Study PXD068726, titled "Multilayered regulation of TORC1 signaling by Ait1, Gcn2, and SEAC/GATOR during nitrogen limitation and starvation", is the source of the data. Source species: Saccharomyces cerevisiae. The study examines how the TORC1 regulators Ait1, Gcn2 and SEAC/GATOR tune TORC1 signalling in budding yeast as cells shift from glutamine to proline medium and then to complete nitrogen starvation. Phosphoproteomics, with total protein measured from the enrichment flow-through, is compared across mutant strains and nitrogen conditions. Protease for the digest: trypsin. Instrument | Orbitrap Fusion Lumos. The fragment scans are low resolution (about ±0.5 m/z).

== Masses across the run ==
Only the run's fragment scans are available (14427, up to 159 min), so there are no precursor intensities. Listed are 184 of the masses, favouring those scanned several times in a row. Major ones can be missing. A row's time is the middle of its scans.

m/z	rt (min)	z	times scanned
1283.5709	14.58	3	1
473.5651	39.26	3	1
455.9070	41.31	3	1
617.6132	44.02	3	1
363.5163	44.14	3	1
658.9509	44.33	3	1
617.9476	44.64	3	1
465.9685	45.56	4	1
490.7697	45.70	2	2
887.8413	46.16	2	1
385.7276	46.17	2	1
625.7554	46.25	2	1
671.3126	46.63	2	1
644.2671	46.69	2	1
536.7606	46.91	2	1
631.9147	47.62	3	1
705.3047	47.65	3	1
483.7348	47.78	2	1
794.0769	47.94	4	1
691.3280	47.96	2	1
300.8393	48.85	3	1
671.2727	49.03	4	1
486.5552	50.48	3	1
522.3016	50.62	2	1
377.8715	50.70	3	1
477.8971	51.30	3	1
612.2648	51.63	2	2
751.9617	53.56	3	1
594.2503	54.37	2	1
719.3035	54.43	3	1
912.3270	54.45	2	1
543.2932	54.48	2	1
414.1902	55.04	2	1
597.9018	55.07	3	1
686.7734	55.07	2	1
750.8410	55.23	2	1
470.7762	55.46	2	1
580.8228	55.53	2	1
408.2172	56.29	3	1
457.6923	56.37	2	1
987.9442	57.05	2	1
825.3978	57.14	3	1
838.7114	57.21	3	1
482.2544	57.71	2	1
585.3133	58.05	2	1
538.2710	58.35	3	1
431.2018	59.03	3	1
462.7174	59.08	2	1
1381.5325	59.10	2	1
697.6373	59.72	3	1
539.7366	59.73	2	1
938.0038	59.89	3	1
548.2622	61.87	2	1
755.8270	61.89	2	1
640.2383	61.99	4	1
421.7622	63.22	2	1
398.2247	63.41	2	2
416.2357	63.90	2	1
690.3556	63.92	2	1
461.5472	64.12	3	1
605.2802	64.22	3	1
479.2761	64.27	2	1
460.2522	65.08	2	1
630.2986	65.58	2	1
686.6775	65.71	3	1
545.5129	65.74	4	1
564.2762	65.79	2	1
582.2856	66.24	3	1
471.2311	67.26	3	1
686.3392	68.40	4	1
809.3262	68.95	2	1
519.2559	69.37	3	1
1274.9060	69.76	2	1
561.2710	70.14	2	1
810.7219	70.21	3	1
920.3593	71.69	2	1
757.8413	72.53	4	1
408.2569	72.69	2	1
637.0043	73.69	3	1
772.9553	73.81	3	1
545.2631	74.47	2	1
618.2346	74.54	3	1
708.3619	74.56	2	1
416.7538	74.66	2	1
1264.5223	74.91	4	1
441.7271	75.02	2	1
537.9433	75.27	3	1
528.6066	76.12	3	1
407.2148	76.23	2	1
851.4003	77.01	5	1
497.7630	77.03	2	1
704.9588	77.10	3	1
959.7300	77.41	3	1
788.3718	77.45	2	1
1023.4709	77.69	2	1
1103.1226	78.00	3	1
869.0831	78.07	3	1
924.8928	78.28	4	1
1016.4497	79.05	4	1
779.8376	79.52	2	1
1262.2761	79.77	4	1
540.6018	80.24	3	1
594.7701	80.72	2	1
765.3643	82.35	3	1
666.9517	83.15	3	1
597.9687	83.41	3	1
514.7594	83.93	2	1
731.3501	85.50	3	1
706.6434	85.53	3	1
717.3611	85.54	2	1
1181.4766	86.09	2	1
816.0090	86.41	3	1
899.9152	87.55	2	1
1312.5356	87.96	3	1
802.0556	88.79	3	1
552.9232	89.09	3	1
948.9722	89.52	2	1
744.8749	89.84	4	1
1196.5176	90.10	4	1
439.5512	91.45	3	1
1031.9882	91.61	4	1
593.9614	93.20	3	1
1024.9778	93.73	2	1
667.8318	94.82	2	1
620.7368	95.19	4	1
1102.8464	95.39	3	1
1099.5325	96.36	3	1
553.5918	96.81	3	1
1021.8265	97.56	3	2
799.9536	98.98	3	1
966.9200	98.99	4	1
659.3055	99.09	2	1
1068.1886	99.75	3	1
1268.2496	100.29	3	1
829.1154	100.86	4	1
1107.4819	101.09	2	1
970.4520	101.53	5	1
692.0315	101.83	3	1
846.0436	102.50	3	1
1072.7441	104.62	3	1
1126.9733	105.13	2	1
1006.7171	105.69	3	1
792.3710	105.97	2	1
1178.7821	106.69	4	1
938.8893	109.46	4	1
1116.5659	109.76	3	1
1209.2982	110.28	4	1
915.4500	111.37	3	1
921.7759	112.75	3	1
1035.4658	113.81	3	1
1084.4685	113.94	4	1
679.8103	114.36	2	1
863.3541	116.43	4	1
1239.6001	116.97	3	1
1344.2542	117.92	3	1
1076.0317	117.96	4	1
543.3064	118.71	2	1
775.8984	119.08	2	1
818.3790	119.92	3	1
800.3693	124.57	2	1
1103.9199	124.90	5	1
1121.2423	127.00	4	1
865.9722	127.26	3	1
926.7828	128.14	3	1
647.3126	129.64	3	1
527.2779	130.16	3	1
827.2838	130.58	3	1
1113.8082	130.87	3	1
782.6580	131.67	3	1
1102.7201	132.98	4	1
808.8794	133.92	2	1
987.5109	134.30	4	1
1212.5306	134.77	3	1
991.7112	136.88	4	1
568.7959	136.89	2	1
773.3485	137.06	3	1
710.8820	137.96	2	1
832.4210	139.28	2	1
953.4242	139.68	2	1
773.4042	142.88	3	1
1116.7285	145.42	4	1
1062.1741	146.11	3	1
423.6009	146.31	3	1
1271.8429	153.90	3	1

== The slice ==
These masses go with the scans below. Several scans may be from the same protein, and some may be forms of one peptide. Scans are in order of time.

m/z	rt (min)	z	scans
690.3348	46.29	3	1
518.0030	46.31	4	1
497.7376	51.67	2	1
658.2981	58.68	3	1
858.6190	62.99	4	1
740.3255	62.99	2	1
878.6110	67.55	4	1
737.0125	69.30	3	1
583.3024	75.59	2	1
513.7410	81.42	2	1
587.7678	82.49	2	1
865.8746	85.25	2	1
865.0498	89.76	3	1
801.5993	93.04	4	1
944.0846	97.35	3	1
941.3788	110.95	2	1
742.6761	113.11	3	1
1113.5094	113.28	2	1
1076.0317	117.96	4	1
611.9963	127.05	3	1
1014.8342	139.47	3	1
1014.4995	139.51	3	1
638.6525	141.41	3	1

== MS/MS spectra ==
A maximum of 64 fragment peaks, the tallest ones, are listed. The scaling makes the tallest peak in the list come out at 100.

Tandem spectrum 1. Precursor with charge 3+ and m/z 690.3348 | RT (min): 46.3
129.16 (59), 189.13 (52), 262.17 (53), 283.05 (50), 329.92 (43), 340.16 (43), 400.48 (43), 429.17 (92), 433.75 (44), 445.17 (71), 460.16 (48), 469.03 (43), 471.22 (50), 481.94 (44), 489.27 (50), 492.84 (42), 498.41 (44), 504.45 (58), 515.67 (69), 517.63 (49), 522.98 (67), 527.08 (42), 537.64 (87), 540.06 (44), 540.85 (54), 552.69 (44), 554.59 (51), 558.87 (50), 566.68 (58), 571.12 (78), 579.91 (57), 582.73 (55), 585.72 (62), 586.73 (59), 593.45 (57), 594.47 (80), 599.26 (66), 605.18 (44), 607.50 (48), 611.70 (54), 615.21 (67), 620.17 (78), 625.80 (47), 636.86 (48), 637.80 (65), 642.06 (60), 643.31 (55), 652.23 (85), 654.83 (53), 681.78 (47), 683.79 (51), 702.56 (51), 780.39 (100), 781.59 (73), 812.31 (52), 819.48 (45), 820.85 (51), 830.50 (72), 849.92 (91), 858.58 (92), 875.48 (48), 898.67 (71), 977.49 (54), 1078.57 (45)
Best hit: TGPGPEINKEEHPSS[Phospho]PGKK [medium, 80%]; TGPGPEINKEEHPS[Phospho]SPGKK [very low, 10%]
Assigned peaks (best match):
- y4, 429.17
- b7 or y11++, 652.23
- y7, 780.39
- b15++, 820.85
- y14++, 830.50

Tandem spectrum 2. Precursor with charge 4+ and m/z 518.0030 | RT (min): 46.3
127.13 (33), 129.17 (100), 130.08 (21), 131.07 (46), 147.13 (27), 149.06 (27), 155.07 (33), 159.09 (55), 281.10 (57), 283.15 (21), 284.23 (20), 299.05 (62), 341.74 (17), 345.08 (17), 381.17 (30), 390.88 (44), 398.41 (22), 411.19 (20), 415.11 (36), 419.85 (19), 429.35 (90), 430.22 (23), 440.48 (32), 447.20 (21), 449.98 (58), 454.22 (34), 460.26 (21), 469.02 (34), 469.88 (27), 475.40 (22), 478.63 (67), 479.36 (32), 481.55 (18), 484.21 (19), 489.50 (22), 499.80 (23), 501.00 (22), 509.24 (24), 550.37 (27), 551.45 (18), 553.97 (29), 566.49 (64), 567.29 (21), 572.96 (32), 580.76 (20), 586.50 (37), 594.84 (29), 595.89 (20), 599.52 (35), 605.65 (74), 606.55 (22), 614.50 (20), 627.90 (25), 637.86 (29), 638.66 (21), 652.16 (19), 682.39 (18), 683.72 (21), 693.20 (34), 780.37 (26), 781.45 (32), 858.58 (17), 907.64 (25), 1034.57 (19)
Best hit: TGPGPEINKEEHPSS[Phospho]PGKK [fairly high, 90%]; TGPGPEINKEEHPS[Phospho]SPGKK [very low, 10%]
Assigned peaks (best match):
- a2, 131.07
- y1, 147.13
- b2, 159.09
- y7++, 390.88
- y4-H2O, 411.19
- y4, 429.35
- y4 iso1, 430.22
- y15+++, 586.50
- y16+++, 605.65
- y17+++, 637.86
- b7 or y11++, 652.16
- y7-H3PO4, 682.39
- y7, 780.37
- y14-H3PO4++, 781.45
- y16-H3PO4++, 858.58
- y16++, 907.64

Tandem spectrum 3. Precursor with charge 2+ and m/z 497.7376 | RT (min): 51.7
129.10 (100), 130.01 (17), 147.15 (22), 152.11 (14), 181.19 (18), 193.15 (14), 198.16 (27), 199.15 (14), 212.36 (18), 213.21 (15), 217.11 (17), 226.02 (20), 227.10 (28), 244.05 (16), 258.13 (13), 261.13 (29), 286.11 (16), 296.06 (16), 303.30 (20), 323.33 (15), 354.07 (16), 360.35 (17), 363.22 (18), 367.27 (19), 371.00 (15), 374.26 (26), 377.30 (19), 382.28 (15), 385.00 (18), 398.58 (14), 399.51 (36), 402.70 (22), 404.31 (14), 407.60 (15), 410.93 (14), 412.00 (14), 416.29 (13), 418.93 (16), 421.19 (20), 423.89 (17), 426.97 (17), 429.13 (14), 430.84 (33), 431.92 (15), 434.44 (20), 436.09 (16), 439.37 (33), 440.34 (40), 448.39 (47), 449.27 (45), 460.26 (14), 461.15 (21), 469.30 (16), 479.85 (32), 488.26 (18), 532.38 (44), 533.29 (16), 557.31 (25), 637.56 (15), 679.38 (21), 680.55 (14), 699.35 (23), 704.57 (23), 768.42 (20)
Best hit: EDAFTQQR [low, 60%]
Assigned peaks:
- a2, 217.11
- b2-H2O, 227.10
- y2, 303.30
- y4, 532.38
- y4 iso1, 533.29
- y5, 679.38

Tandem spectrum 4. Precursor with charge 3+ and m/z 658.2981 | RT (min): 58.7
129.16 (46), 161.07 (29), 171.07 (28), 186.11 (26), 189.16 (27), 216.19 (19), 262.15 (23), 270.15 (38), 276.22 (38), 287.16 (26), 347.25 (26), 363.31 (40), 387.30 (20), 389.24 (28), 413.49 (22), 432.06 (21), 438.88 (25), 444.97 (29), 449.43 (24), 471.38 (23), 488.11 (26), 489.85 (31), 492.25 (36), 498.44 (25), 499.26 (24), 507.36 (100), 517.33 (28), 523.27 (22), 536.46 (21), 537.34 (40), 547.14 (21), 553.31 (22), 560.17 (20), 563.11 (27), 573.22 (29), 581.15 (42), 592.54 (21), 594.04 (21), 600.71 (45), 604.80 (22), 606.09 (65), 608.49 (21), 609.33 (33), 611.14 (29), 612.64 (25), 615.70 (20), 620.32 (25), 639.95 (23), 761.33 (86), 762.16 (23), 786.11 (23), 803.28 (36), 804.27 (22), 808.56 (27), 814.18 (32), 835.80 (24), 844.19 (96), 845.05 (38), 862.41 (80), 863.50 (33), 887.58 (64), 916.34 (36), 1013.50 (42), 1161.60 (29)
Best hit: TSATREDTPLS[Phospho]QNESTR [high, 98%]
Assigned peaks:
- a2, 161.07
- b2-H2O, 171.07
- b2, 189.16
- y2, 276.22
- y3, 363.31
- b8++, 432.06
- b9-H2O++, 471.38
- y4, 492.25
- b5, 517.33
- b11++, 620.32
- b7, 761.33
- b7 iso1, 762.16
- y14-H3PO4++, 808.56
- b8, 862.41
- b8 iso1, 863.50
- y16-H3PO4++, 887.58

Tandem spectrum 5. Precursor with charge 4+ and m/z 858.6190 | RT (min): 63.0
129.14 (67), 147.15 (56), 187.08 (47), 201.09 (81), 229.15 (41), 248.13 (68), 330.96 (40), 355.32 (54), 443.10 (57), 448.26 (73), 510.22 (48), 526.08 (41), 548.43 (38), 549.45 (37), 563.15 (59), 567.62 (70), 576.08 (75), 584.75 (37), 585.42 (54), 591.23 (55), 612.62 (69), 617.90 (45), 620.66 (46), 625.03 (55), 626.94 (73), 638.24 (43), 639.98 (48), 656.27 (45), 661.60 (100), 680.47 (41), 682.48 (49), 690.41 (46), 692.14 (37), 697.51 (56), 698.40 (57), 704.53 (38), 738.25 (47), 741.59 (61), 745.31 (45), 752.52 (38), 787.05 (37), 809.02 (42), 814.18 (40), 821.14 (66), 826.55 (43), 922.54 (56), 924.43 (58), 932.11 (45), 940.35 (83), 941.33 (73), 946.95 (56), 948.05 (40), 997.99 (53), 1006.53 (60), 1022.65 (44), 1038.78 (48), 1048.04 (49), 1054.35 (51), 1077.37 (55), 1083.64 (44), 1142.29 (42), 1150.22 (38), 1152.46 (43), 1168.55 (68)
Best hit: EVDEHSNENNVATLNNEEDGGSAGEEKDEGDK [high, 99%]
Assigned peaks:
- y1-H2O, 129.14
- y1, 147.15
- a2, 201.09
- b2, 229.15
- y4, 448.26
- y5, 563.15
- b10++, 584.75
- y16++, 826.55
- b8 or y18++, 940.35
- y9, 1006.53
- y10 or b19++, 1077.37
- b10, 1168.55

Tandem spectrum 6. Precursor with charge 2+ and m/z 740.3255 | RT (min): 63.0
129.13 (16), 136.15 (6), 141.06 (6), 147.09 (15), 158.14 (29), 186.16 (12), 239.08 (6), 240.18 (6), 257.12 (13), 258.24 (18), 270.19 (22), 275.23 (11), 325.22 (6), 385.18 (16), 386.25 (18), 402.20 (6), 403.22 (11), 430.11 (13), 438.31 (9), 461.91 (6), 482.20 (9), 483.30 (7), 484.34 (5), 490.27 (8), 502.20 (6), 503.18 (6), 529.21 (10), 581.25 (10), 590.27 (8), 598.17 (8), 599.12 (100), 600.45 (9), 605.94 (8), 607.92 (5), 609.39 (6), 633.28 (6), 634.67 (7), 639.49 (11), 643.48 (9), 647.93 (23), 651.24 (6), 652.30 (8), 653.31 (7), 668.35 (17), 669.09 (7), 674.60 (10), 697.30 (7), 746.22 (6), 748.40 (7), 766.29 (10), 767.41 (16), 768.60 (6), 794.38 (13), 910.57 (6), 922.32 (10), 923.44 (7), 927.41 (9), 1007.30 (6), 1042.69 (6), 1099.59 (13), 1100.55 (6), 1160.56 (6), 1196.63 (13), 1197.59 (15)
Best hit: NAPGDC[Carbamidomethyl]VS[Phospho]PVQQK [high, 99%]
Assigned peaks:
- y1-H2O, 129.13
- y1, 147.09
- a2, 158.14
- b2, 186.16
- y2-H2O, 257.12
- y2-NH3, 258.24
- y2, 275.23
- y3-H2O, 385.18
- y3-NH3, 386.25
- y3, 403.22
- b5-NH3, 438.31
- y4, 502.20
- y5-H2O, 581.25
- b6-NH3, 598.17
- y11++, 647.93
- y6-H3PO4, 668.35
- b7-NH3, 697.30
- y6-H2O, 748.40
- y6, 766.29
- y7-H3PO4, 767.41
- y7-H3PO4 iso1, 768.60
- y8-H3PO4, 927.41
- y8-H2O, 1007.30
- y9-H3PO4, 1042.69
- y10-H3PO4, 1099.59
- y10-H3PO4 iso1, 1100.55
- y11-H3PO4, 1196.63
- y10, 1197.59

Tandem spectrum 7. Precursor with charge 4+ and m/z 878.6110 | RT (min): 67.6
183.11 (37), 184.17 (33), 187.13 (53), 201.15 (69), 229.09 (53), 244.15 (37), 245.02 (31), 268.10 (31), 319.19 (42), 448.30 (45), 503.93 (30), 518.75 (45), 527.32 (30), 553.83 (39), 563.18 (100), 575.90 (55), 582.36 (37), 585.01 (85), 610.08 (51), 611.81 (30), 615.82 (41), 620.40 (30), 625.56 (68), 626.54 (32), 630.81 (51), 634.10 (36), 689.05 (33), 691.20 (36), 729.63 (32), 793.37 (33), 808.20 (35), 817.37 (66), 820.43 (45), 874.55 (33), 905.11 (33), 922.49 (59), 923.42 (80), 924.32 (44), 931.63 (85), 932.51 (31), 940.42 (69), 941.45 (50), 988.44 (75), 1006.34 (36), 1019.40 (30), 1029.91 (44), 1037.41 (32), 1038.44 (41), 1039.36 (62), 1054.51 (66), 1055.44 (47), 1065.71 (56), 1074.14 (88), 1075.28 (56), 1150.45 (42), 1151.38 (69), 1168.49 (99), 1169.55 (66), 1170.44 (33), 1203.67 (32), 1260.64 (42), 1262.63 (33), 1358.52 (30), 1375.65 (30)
Relative to scan 5, this peptide measures about 79.97 Da heavier. Recurring here: that scan's b2, b10, b10++, y4, y5 and y9.
Best hit: EVDEHSNENNVATLNNEEDGGS[Phospho]AGEEKDEGDK [high, 99%]
Assigned peaks:
- a2, 201.15
- b2, 229.09
- y3, 319.19
- y4, 448.30
- b9++, 527.32
- y5, 563.18
- b10++, 585.01
- y6, 691.20
- y7, 820.43
- y17++, 923.42
- b8, 940.42
- b8 iso1, 941.45
- y9, 1006.34
- b9, 1054.51
- b9 iso1, 1055.44
- b10, 1168.49
- b10 iso1, 1169.55
- y13-H3PO4, 1260.64
- y13, 1358.52
- y14-H3PO4, 1375.65

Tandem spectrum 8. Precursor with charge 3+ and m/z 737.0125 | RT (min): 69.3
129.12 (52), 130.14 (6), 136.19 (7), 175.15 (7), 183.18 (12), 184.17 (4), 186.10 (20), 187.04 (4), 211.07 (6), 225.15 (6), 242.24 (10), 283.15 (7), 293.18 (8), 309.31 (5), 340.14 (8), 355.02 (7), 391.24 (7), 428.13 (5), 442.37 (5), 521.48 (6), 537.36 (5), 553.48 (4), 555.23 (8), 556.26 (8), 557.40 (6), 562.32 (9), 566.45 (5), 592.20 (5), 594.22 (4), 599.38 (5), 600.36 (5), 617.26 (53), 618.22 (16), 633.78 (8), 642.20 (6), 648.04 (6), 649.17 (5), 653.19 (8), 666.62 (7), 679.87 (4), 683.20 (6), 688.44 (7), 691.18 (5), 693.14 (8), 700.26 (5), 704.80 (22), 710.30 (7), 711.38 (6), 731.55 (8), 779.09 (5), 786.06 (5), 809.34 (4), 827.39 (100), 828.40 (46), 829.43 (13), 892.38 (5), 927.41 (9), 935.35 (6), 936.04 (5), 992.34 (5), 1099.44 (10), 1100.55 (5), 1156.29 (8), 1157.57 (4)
Best hit: KLS[Phospho]EDGVTDGDGKPIPESER [high, 98%]
Assigned peaks:
- y1, 175.15
- b2-NH3, 225.15
- b2, 242.24
- b5-H3PO4 or y10-H2O++, 555.23
- y5, 617.26
- y5 iso1, 618.22
- b5, 653.19
- precursor-H3PO4+++, 704.80
- b6, 710.30
- y15++, 779.09
- y7, 827.39
- y7 iso1, 828.40
- b9-H3PO4, 927.41
- y18-H3PO4++, 935.35
- b11-H3PO4, 1099.44
- b11-H3PO4 iso1, 1100.55

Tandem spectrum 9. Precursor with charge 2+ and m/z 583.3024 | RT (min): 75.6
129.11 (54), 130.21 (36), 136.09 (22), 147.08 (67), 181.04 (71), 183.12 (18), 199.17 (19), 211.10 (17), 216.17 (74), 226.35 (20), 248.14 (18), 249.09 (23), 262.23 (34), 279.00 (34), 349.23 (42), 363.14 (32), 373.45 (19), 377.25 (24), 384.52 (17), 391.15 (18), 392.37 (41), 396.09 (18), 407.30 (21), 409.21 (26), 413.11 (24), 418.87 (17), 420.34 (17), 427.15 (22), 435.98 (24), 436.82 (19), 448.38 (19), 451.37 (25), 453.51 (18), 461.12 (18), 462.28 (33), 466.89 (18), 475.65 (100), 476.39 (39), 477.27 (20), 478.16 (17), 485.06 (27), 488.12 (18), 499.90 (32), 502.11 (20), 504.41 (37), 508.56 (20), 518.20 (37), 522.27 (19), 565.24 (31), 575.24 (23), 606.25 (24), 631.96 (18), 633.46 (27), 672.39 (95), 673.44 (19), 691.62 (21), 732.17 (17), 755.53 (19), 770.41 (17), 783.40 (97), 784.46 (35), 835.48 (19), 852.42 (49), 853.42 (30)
Best hit: SQPT[Phospho]PIITTK [high, 99%]
Assigned peaks:
- y1-H2O, 129.11
- y1, 147.08
- b2, 216.17
- y2, 248.14
- y3, 349.23
- b4-H3PO4, 396.09
- y4, 462.28
- y8++, 475.65
- b6-H3PO4, 606.25
- y6, 672.39
- y6 iso1, 673.44
- y7-H3PO4, 755.53
- y8-H3PO4, 852.42
- y7, 853.42

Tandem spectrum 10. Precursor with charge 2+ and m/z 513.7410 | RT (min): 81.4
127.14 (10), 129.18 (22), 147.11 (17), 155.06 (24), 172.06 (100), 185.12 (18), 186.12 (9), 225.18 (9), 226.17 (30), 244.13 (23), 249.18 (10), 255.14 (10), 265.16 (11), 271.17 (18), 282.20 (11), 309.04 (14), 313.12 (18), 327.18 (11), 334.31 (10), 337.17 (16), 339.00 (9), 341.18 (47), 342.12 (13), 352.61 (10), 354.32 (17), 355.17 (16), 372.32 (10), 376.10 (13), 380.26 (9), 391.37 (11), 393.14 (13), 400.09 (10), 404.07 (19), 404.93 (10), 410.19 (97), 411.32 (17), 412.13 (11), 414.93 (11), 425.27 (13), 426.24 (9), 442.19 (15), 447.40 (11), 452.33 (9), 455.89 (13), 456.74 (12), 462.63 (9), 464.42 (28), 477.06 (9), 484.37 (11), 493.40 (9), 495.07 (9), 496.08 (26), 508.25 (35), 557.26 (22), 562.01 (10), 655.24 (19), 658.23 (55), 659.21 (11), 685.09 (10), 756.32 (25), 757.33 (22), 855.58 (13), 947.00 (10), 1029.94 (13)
Best hit: GNVTFPS[Phospho]PK [high, 99%]
Assigned peaks:
- y1, 147.11
- b2-NH3, 155.06
- b2, 172.06
- y2-H2O, 226.17
- y2, 244.13
- b3, 271.17
- y3-H3PO4, 313.12
- b4, 372.32
- y3-H2O, 393.14
- y4-H3PO4, 410.19
- y4-H3PO4 iso1, 411.32
- y4, 508.25
- y5-H3PO4, 557.26
- y5, 655.24
- y6-H3PO4, 658.23
- y6-H3PO4 iso1, 659.21
- y6, 756.32

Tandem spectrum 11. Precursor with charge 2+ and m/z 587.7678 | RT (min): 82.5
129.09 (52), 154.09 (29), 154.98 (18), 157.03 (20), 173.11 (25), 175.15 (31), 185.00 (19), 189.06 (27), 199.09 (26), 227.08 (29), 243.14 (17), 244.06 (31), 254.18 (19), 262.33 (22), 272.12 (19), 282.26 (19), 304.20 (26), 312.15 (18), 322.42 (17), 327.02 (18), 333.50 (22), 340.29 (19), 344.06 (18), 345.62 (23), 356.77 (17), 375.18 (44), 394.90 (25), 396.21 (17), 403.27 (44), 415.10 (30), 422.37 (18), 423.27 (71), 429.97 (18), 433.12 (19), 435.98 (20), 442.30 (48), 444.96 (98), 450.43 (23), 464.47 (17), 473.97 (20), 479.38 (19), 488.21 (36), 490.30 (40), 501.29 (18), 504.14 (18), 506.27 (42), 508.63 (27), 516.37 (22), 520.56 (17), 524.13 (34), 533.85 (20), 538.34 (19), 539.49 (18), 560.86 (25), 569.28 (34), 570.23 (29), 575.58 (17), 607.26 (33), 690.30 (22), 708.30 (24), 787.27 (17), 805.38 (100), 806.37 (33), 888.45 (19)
Best hit: TST[Phospho]PTTMLSR [high, 98%]
Assigned peaks:
- y1-H2O, 157.03
- y1, 175.15
- b2, 189.06
- b3-H3PO4, 272.12
- y5++, 304.20
- y3, 375.18
- y7++, 403.27
- y8-H3PO4++, 444.96
- y9-H3PO4++ or y4-H2O, 488.21
- y4, 506.27
- y5, 607.26
- y6-H2O, 690.30
- y6, 708.30
- y7, 805.38
- y7 iso1, 806.37
- y8-H3PO4, 888.45

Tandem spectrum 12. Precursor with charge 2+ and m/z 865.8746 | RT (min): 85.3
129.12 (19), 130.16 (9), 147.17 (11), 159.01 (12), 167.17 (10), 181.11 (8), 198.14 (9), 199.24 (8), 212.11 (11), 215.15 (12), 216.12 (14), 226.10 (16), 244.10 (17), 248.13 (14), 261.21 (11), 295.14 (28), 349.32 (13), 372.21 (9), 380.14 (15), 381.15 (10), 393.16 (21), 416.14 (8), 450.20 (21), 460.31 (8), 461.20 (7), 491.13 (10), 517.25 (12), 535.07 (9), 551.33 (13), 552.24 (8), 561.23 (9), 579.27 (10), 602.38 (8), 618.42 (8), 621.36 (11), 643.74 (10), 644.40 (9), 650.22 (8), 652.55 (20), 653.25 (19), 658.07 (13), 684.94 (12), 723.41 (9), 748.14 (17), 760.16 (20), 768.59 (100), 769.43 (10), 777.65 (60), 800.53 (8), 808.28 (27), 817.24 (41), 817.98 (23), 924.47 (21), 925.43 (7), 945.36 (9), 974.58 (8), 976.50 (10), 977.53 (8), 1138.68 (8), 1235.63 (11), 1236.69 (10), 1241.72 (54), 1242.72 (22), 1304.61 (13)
Best hit: ELS[Phospho]PNFSQEQTENK [medium, 70%]; ELSPNFS[Phospho]QEQTENK [very low, 20%]
Assigned peaks (best match):
- y1-H2O, 129.12
- y1, 147.17
- a2, 215.15
- y2-NH3, 244.10
- y2, 261.21
- y3-H2O, 372.21
- y4, 491.13
- y5-NH3, 602.38
- b5, 621.36
- y6, 748.14
- b6, 768.59
- b6 iso1, 769.43
- precursor-H3PO4++, 817.24
- y8-H2O, 945.36
- y11-NH3, 1304.61

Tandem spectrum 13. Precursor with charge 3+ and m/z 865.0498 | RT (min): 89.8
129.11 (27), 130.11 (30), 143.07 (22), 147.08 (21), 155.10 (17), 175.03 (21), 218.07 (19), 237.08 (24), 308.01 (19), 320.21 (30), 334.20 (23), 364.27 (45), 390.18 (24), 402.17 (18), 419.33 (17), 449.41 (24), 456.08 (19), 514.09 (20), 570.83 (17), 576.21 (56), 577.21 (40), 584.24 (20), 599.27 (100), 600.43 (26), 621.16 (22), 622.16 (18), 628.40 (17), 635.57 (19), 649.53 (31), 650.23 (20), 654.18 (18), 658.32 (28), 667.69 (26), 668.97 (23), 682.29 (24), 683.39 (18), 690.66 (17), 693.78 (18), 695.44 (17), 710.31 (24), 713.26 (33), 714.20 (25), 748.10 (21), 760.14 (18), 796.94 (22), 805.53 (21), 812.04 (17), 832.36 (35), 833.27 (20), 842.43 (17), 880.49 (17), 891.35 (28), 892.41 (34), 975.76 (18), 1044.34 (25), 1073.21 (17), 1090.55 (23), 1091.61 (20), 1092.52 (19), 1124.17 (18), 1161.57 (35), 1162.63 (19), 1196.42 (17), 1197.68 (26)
Best hit: T[Phospho]YSLHEPTDAVHANIDTAPDGC[Carbamidomethyl]K isolated at M+1 [medium, 75%]; TYS[Phospho]LHEPTDAVHANIDTAPDGC[Carbamidomethyl]K isolated at M+1 [very low, 25%]
Assigned peaks (best match):
- y1-H2O, 129.11
- y1-NH3, 130.11
- y1, 147.08
- b3-H3PO4, 334.20
- y3, 364.27
- b9-H3PO4++, 514.09
- y5, 576.21
- b5-H3PO4, 584.24
- b11-H3PO4++, 599.27
- y12++, 650.23
- b5, 682.29
- b6-H3PO4, 713.26
- b14-H3PO4++, 760.14
- precursor-H3PO4+++, 832.36
- y10, 1090.55
- y10 iso1, 1091.61
- y11, 1161.57
- y11 iso1, 1162.63

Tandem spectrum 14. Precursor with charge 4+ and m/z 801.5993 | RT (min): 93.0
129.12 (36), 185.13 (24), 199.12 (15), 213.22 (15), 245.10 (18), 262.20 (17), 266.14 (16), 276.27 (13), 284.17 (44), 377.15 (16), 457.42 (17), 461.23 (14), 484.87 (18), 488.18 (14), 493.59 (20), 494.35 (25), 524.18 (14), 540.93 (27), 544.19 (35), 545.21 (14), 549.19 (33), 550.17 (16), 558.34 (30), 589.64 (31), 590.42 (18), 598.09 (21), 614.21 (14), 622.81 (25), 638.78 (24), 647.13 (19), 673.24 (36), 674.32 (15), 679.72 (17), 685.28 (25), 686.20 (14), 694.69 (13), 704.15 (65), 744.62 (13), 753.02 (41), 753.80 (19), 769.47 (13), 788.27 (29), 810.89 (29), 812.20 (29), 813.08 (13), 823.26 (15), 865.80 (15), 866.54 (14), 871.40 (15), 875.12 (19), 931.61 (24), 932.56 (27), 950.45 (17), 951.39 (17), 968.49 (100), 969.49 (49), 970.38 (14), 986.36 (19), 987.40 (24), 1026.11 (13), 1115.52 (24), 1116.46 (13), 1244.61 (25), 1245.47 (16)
Best hit: ARSNDEDT[Phospho]DEELEDFNFKPGSSGIADHK [high, 99%]
Assigned peaks:
- y1-H2O, 129.12
- y2-H2O, 266.14
- y2, 284.17
- b9-H3PO4++, 493.59
- y15+++, 540.93
- b5, 544.19
- b5 iso1, 545.21
- b10-H3PO4++, 558.34
- b11-H3PO4++ or y12++, 622.81
- b6, 673.24
- b6 iso1, 674.32
- y14++, 753.02
- b7, 788.27
- y15++, 810.89
- y9, 871.40
- y16++ or b15-H3PO4++, 875.12
- y17++, 931.61
- y10-H2O, 950.45
- y10, 968.49
- y10 iso1, 969.49
- b9-H3PO4, 986.36

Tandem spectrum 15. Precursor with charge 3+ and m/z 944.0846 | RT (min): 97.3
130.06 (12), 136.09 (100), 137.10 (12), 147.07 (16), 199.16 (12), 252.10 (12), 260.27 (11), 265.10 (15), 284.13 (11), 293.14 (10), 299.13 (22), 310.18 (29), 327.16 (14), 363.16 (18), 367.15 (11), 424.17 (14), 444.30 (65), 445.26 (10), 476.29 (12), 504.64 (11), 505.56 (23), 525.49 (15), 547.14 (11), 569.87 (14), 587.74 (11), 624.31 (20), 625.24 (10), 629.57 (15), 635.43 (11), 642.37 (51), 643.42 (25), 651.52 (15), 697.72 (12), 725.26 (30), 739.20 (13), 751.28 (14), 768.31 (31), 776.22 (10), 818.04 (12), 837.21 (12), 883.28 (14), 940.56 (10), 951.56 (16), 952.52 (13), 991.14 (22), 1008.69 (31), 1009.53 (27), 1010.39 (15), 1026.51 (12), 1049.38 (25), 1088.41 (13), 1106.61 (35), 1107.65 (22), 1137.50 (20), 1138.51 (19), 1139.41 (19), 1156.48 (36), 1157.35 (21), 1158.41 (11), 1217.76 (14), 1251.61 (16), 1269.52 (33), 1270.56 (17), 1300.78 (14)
Best hit: TAHNTNEN[Deamidated]GSELYYEGPETPT[Phospho]PSLK [fairly high, 85%]
Assigned peaks:
- y1-NH3, 130.06
- imm Y, 136.09
- y1, 147.07
- y2, 260.27
- b3, 310.18
- b4, 424.17
- y4, 444.30
- y4 iso1, 445.26
- y9++, 525.49
- y6-H3PO4, 624.31
- b12++, 635.43
- b7-NH3, 751.28
- b7, 768.31
- b8, 883.28
- y9-H3PO4, 951.56
- y10-H3PO4, 1008.69
- y9, 1049.38
- y10, 1106.61
- y10 iso1, 1107.65
- y11-H3PO4, 1137.50
- b11, 1156.48
- b11 iso1, 1157.35
- b12, 1269.52
- b12 iso1, 1270.56

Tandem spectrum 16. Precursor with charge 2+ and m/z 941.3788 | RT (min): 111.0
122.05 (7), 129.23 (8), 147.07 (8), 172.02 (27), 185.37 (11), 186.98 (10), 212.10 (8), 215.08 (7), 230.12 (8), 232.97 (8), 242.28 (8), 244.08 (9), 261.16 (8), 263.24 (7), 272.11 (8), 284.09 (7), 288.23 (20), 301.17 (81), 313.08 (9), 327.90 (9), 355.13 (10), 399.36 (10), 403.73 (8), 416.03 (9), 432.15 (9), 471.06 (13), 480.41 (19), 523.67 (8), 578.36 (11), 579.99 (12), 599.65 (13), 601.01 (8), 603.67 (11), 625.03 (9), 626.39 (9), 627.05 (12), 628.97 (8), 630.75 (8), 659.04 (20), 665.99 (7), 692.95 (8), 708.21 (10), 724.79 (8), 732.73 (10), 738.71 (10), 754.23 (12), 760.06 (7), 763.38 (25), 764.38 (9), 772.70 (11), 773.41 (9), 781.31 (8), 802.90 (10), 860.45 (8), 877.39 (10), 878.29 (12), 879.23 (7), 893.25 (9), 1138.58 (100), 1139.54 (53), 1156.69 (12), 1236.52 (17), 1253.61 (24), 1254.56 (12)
Best hit: NGEMVDPYDYENS[Phospho]LR [high, 99%]
Assigned peaks:
- b2, 172.02
- b3-NH3, 284.09
- y2, 288.23
- b3, 301.17
- b4, 432.15
- y6-H3PO4, 763.38
- y6-H3PO4 iso1, 764.38
- y9-H3PO4, 1138.58
- y9, 1236.52
- y10-H3PO4, 1253.61
- y10-H3PO4 iso1, 1254.56

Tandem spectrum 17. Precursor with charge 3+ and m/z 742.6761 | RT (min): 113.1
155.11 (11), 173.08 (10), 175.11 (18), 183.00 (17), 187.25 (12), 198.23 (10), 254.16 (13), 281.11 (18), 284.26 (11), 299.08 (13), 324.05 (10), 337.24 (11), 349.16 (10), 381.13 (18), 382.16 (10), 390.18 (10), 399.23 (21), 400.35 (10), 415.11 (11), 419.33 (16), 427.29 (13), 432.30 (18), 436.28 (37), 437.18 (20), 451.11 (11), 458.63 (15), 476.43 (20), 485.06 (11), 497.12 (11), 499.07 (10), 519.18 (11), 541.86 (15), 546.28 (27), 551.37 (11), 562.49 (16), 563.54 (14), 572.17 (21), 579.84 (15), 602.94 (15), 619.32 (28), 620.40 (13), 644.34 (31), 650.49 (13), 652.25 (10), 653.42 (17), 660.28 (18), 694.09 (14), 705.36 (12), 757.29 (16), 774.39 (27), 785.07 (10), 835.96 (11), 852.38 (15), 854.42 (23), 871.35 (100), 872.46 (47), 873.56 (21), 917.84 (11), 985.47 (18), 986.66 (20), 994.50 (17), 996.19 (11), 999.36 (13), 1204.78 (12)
Best hit: S[Phospho]LTDFQGLNNANPNNNGSLR [fairly high, 90%]; SLT[Phospho]DFQGLNNANPNNNGSLR [very low, 10%]
Assigned peaks (best match):
- y1, 175.11
- b2, 281.11
- b4-H3PO4, 399.23
- y4, 432.30
- y8++, 436.28
- b4, 497.12
- y5 or b5-H3PO4, 546.28
- b11-H3PO4++, 572.17
- b5, 644.34
- y6, 660.28
- y7, 774.39
- y8-NH3, 854.42
- y8, 871.35
- y8 iso1, 872.46
- y9, 985.47

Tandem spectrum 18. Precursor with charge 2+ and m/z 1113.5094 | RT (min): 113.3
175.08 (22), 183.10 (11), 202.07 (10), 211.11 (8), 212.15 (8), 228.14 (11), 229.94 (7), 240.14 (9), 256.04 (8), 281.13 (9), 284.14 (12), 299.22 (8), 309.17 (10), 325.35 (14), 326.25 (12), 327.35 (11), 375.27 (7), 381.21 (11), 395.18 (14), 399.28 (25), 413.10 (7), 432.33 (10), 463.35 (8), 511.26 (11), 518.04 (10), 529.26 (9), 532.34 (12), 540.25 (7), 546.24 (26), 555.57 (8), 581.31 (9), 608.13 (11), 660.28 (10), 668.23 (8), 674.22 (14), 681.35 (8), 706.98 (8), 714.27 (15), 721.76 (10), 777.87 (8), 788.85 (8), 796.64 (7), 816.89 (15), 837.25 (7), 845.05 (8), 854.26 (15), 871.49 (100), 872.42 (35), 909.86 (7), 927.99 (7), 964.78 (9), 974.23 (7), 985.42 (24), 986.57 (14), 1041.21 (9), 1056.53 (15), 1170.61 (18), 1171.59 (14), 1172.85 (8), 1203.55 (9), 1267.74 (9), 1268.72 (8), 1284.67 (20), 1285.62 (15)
The same neutral mass as scan 17, at another charge and at about the same time. Recurring here: that scan's b2, y1, y4, y6, y8 and y9.
Best hit: S[Phospho]LTDFQGLNNANPNNNGSLR [medium, 80%]; SLT[Phospho]DFQGLNNANPNNNGSLR [very low, 15%]
Assigned peaks (best match):
- y1, 175.08
- b2-H3PO4, 183.10
- b2, 281.13
- b3-H3PO4, 284.14
- y3, 375.27
- b4-H3PO4, 399.28
- y4, 432.33
- y5-NH3 or y10++, 529.26
- b5-H3PO4 or y5, 546.24
- y6, 660.28
- y8, 871.49
- y8 iso1, 872.42
- y9, 985.42
- y9 iso1, 986.57
- b9 or y10, 1056.53
- y11, 1170.61
- y11 iso1, 1171.59
- y12, 1284.67
- y12 iso1, 1285.62

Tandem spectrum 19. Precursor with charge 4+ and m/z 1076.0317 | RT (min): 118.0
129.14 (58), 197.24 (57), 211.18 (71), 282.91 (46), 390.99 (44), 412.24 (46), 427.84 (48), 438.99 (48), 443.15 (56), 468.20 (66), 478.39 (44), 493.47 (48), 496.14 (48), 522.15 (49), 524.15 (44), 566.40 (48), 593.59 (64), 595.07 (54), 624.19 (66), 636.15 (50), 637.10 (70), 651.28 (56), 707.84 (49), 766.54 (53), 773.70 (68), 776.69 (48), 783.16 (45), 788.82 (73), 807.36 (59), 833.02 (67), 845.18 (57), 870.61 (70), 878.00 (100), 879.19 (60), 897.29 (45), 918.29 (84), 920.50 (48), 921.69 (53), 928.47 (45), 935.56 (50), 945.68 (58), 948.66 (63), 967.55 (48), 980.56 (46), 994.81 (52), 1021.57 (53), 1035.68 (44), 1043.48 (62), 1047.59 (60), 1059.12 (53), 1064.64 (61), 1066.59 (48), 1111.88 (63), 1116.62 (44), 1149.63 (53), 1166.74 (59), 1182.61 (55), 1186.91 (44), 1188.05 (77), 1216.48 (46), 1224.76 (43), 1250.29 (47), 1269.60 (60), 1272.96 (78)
Best hit: unknown

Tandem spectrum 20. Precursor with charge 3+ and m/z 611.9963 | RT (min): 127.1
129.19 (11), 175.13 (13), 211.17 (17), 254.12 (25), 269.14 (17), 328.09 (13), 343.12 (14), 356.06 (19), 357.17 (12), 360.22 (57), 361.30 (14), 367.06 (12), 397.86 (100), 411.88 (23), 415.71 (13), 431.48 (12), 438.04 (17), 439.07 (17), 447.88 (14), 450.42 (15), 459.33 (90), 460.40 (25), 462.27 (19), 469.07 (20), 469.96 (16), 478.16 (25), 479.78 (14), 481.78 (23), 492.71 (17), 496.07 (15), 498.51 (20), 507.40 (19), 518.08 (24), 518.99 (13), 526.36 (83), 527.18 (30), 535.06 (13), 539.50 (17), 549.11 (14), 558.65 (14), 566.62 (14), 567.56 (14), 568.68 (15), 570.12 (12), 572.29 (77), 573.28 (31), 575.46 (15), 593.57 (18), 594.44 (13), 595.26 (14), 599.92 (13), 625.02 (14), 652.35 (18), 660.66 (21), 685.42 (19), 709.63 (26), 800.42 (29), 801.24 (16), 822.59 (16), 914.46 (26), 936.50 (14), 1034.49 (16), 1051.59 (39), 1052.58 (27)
Best hit: RPSSVLS[Phospho]LNDLLVGQR [fairly high, 90%]
Assigned peaks:
- y1, 175.13
- b2, 254.12
- y3-NH3 or y6++, 343.12
- y3, 360.22
- y3 iso1, 361.30
- b8-H3PO4++, 411.88
- y4, 459.33
- y4 iso1, 460.40
- b10-H3PO4++, 526.36
- y5, 572.29
- y5 iso1, 573.28
- b10++, 575.46
- y6, 685.42
- y7, 800.42
- y7 iso1, 801.24
- y8, 914.46
- b9-H3PO4, 936.50
- b9, 1034.49
- b10-H3PO4, 1051.59
- b10-H3PO4 iso1, 1052.58

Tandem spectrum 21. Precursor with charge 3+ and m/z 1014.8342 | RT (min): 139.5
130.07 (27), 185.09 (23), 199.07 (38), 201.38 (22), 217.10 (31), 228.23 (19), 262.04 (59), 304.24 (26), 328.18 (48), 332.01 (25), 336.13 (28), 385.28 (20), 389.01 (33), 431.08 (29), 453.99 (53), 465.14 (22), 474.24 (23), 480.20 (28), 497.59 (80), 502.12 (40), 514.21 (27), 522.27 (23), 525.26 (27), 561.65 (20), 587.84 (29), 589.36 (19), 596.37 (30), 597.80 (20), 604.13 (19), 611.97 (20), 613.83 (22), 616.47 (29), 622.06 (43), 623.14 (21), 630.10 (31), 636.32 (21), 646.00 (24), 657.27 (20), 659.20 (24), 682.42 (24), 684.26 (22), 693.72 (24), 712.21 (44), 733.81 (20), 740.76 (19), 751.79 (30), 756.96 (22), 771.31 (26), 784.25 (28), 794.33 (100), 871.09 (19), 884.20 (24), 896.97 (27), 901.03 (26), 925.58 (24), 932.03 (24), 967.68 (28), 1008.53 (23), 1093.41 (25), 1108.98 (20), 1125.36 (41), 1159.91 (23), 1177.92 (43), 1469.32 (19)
Best hit: VIDLTDSVPAS[Phospho]PSLSPSLSSTIASSSAESR isolated at M+1 [very low, 30%]; VIDLTDSVPASPSLSPSLSS[Phospho]TIASSSAESR isolated at M+1 [very low, 10%]; VIDLTDS[Phospho]VPASPSLSPSLSSTIASSSAESR isolated at M+1 [very low, 10%]; VIDLTDSVPASPSLS[Phospho]PSLSSTIASSSAESR isolated at M+1 [very low, 5%]
Assigned peaks (best match):
- a2, 185.09
- y2, 262.04
- b3, 328.18
- y6, 636.32
- b6, 657.27
- y15++, 740.76
- y16++, 784.25
- y8, 794.33
- y18++, 884.20
- b23++, 1159.91

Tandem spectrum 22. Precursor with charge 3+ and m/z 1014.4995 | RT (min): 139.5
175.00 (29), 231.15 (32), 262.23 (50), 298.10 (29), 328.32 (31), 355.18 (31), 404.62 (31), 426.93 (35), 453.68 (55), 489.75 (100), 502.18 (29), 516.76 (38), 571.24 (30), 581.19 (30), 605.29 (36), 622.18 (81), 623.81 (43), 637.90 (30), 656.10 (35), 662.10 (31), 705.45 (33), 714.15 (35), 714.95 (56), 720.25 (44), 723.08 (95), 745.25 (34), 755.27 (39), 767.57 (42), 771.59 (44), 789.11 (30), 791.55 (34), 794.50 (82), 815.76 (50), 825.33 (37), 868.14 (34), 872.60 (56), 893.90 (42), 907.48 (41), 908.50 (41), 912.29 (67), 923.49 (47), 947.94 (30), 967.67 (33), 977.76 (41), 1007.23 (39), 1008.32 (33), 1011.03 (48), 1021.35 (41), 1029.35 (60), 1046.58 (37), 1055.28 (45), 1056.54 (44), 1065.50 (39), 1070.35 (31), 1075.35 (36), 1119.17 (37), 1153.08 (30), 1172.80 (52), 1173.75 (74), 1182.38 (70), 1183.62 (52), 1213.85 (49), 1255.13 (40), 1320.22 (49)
Best hit: VIDLT[Phospho]DSVPASPSLSPSLSSTIASSSAESR [very low, 35%]; VIDLTDS[Phospho]VPASPSLSPSLSSTIASSSAESR [very low, 30%]; VIDLTDSVPASPSLS[Phospho]PSLSSTIASSSAESR [very low, 10%]; VIDLTDSVPAS[Phospho]PSLSPSLSSTIASSSAESR [very low, 10%]
Assigned peaks (best match):
- y1, 175.00
- y2, 262.23
- b3, 328.32
- b5, 622.18
- y7, 723.08
- y8, 794.50
- b8-H3PO4 or b17-H3PO4++, 825.33
- y9, 907.48
- b8, 923.49
- y24++, 1153.08
- y12, 1182.38

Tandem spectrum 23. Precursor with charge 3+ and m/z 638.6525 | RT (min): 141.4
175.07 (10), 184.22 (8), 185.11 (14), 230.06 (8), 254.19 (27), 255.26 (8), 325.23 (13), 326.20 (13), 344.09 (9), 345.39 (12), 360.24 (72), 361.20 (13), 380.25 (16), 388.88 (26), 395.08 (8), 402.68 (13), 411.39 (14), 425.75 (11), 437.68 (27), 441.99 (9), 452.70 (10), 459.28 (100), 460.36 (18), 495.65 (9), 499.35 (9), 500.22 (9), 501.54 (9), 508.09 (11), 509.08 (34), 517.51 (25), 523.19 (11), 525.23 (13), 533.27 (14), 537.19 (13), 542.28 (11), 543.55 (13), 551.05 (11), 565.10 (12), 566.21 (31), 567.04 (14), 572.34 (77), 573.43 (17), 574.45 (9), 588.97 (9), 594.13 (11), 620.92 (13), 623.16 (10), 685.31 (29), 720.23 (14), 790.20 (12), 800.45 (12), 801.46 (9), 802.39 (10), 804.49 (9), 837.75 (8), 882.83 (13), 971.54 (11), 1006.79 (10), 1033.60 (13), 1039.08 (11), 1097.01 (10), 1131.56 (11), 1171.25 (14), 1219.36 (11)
Against scan 20, this peptide measures about 79.97 Da heavier. Recurring here: that scan's b2, y1, y3, y4, y5, y6 and y7.
Best hit: RPSS[Phospho]VLS[Phospho]LNDLLVGQR [low, 50%]; RPS[Phospho]SVLS[Phospho]LNDLLVGQR [low, 45%]
Assigned peaks (best match):
- y1, 175.07
- y4++, 230.06
- b2, 254.19
- y3, 360.24
- y3 iso1, 361.20
- b7-H3PO4++, 395.08
- y4, 459.28
- y4 iso1, 460.36
- b9-H3PO4++, 509.08
- b10-H3PO4++, 566.21
- y5, 572.34
- y5 iso1, 573.43
- y10-H2O++, 588.97
- y6, 685.31
- y7, 800.45
- b10-H3PO4, 1131.56

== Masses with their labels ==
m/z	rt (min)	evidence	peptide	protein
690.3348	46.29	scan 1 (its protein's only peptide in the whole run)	TGPGPEINKEEHPSS[Phospho]PGKK (site uncertain)	FAR10 (rests on one peptide)
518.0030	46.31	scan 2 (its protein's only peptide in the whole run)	TGPGPEINKEEHPSS[Phospho]PGKK (site uncertain)	FAR10 (rests on one peptide)
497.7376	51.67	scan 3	EDAFTQQR (uncertain)	LEM3, if the peptide is right
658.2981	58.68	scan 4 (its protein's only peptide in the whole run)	TSATREDTPLS[Phospho]QNESTR	ISW2 (rests on one peptide)
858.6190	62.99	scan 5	EVDEHSNENNVATLNNEEDGGSAGEEKDEGDK	UIP4
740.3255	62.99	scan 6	NAPGDC[Carbamidomethyl]VS[Phospho]PVQQK	MSB1
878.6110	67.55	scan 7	EVDEHSNENNVATLNNEEDGGS[Phospho]AGEEKDEGDK	UIP4
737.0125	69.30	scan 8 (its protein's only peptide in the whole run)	KLS[Phospho]EDGVTDGDGKPIPESER	RSC3 (rests on one peptide)
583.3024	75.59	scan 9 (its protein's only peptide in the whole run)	SQPT[Phospho]PIITTK	LIP1 (rests on one peptide)
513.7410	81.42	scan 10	GNVTFPS[Phospho]PK	UIP4
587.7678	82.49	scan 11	TST[Phospho]PTTMLSR	MIG1
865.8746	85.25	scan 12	ELS[Phospho]PNFSQEQTENK (site uncertain)	UIP4
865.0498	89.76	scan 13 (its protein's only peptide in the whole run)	T[Phospho]YSLHEPTDAVHANIDTAPDGC[Carbamidomethyl]K isolated at M+1 (site uncertain)	YCR023C (rests on one peptide)
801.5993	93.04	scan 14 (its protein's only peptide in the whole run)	ARSNDEDT[Phospho]DEELEDFNFKPGSSGIADHK	PPH22 (rests on one peptide)
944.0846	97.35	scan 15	TAHNTNEN[Deamidated]GSELYYEGPETPT[Phospho]PSLK	UIP4
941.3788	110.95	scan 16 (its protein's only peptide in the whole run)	NGEMVDPYDYENS[Phospho]LR	CHS1 (rests on one peptide)
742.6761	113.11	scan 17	S[Phospho]LTDFQGLNNANPNNNGSLR (site uncertain)	MIG1
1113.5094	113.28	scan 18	S[Phospho]LTDFQGLNNANPNNNGSLR (site uncertain)	MIG1
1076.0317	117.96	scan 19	unassigned	-
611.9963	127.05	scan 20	RPSSVLS[Phospho]LNDLLVGQR	MIG1
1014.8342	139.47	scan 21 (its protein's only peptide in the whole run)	VIDLTDSVPAS[Phospho]PSLSPSLSSTIASSSAESR isolated at M+1 (only a guess)	SEN1, if the peptide is right (rests on one peptide)
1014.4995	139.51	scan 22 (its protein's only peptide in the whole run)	VIDLT[Phospho]DSVPASPSLSPSLSSTIASSSAESR (only a guess)	SEN1, if the peptide is right (rests on one peptide)
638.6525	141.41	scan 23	RPSS[Phospho]VLS[Phospho]LNDLLVGQR (site uncertain)	MIG1

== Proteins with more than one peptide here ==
- Scans 5, 7, 10, 12 and 15: 4 peptides of ULP1-interacting protein 4 (UIP4, Q08926). These scans cover residues 77-142 and 183-196 of its 304 residues.
- Scans 11, 17, 18, 20 and 23: 3 peptides of Regulatory protein MIG1 (MIG1, P27705). These scans cover residues 278-297, 308-323 and 369-378 of its 504 residues.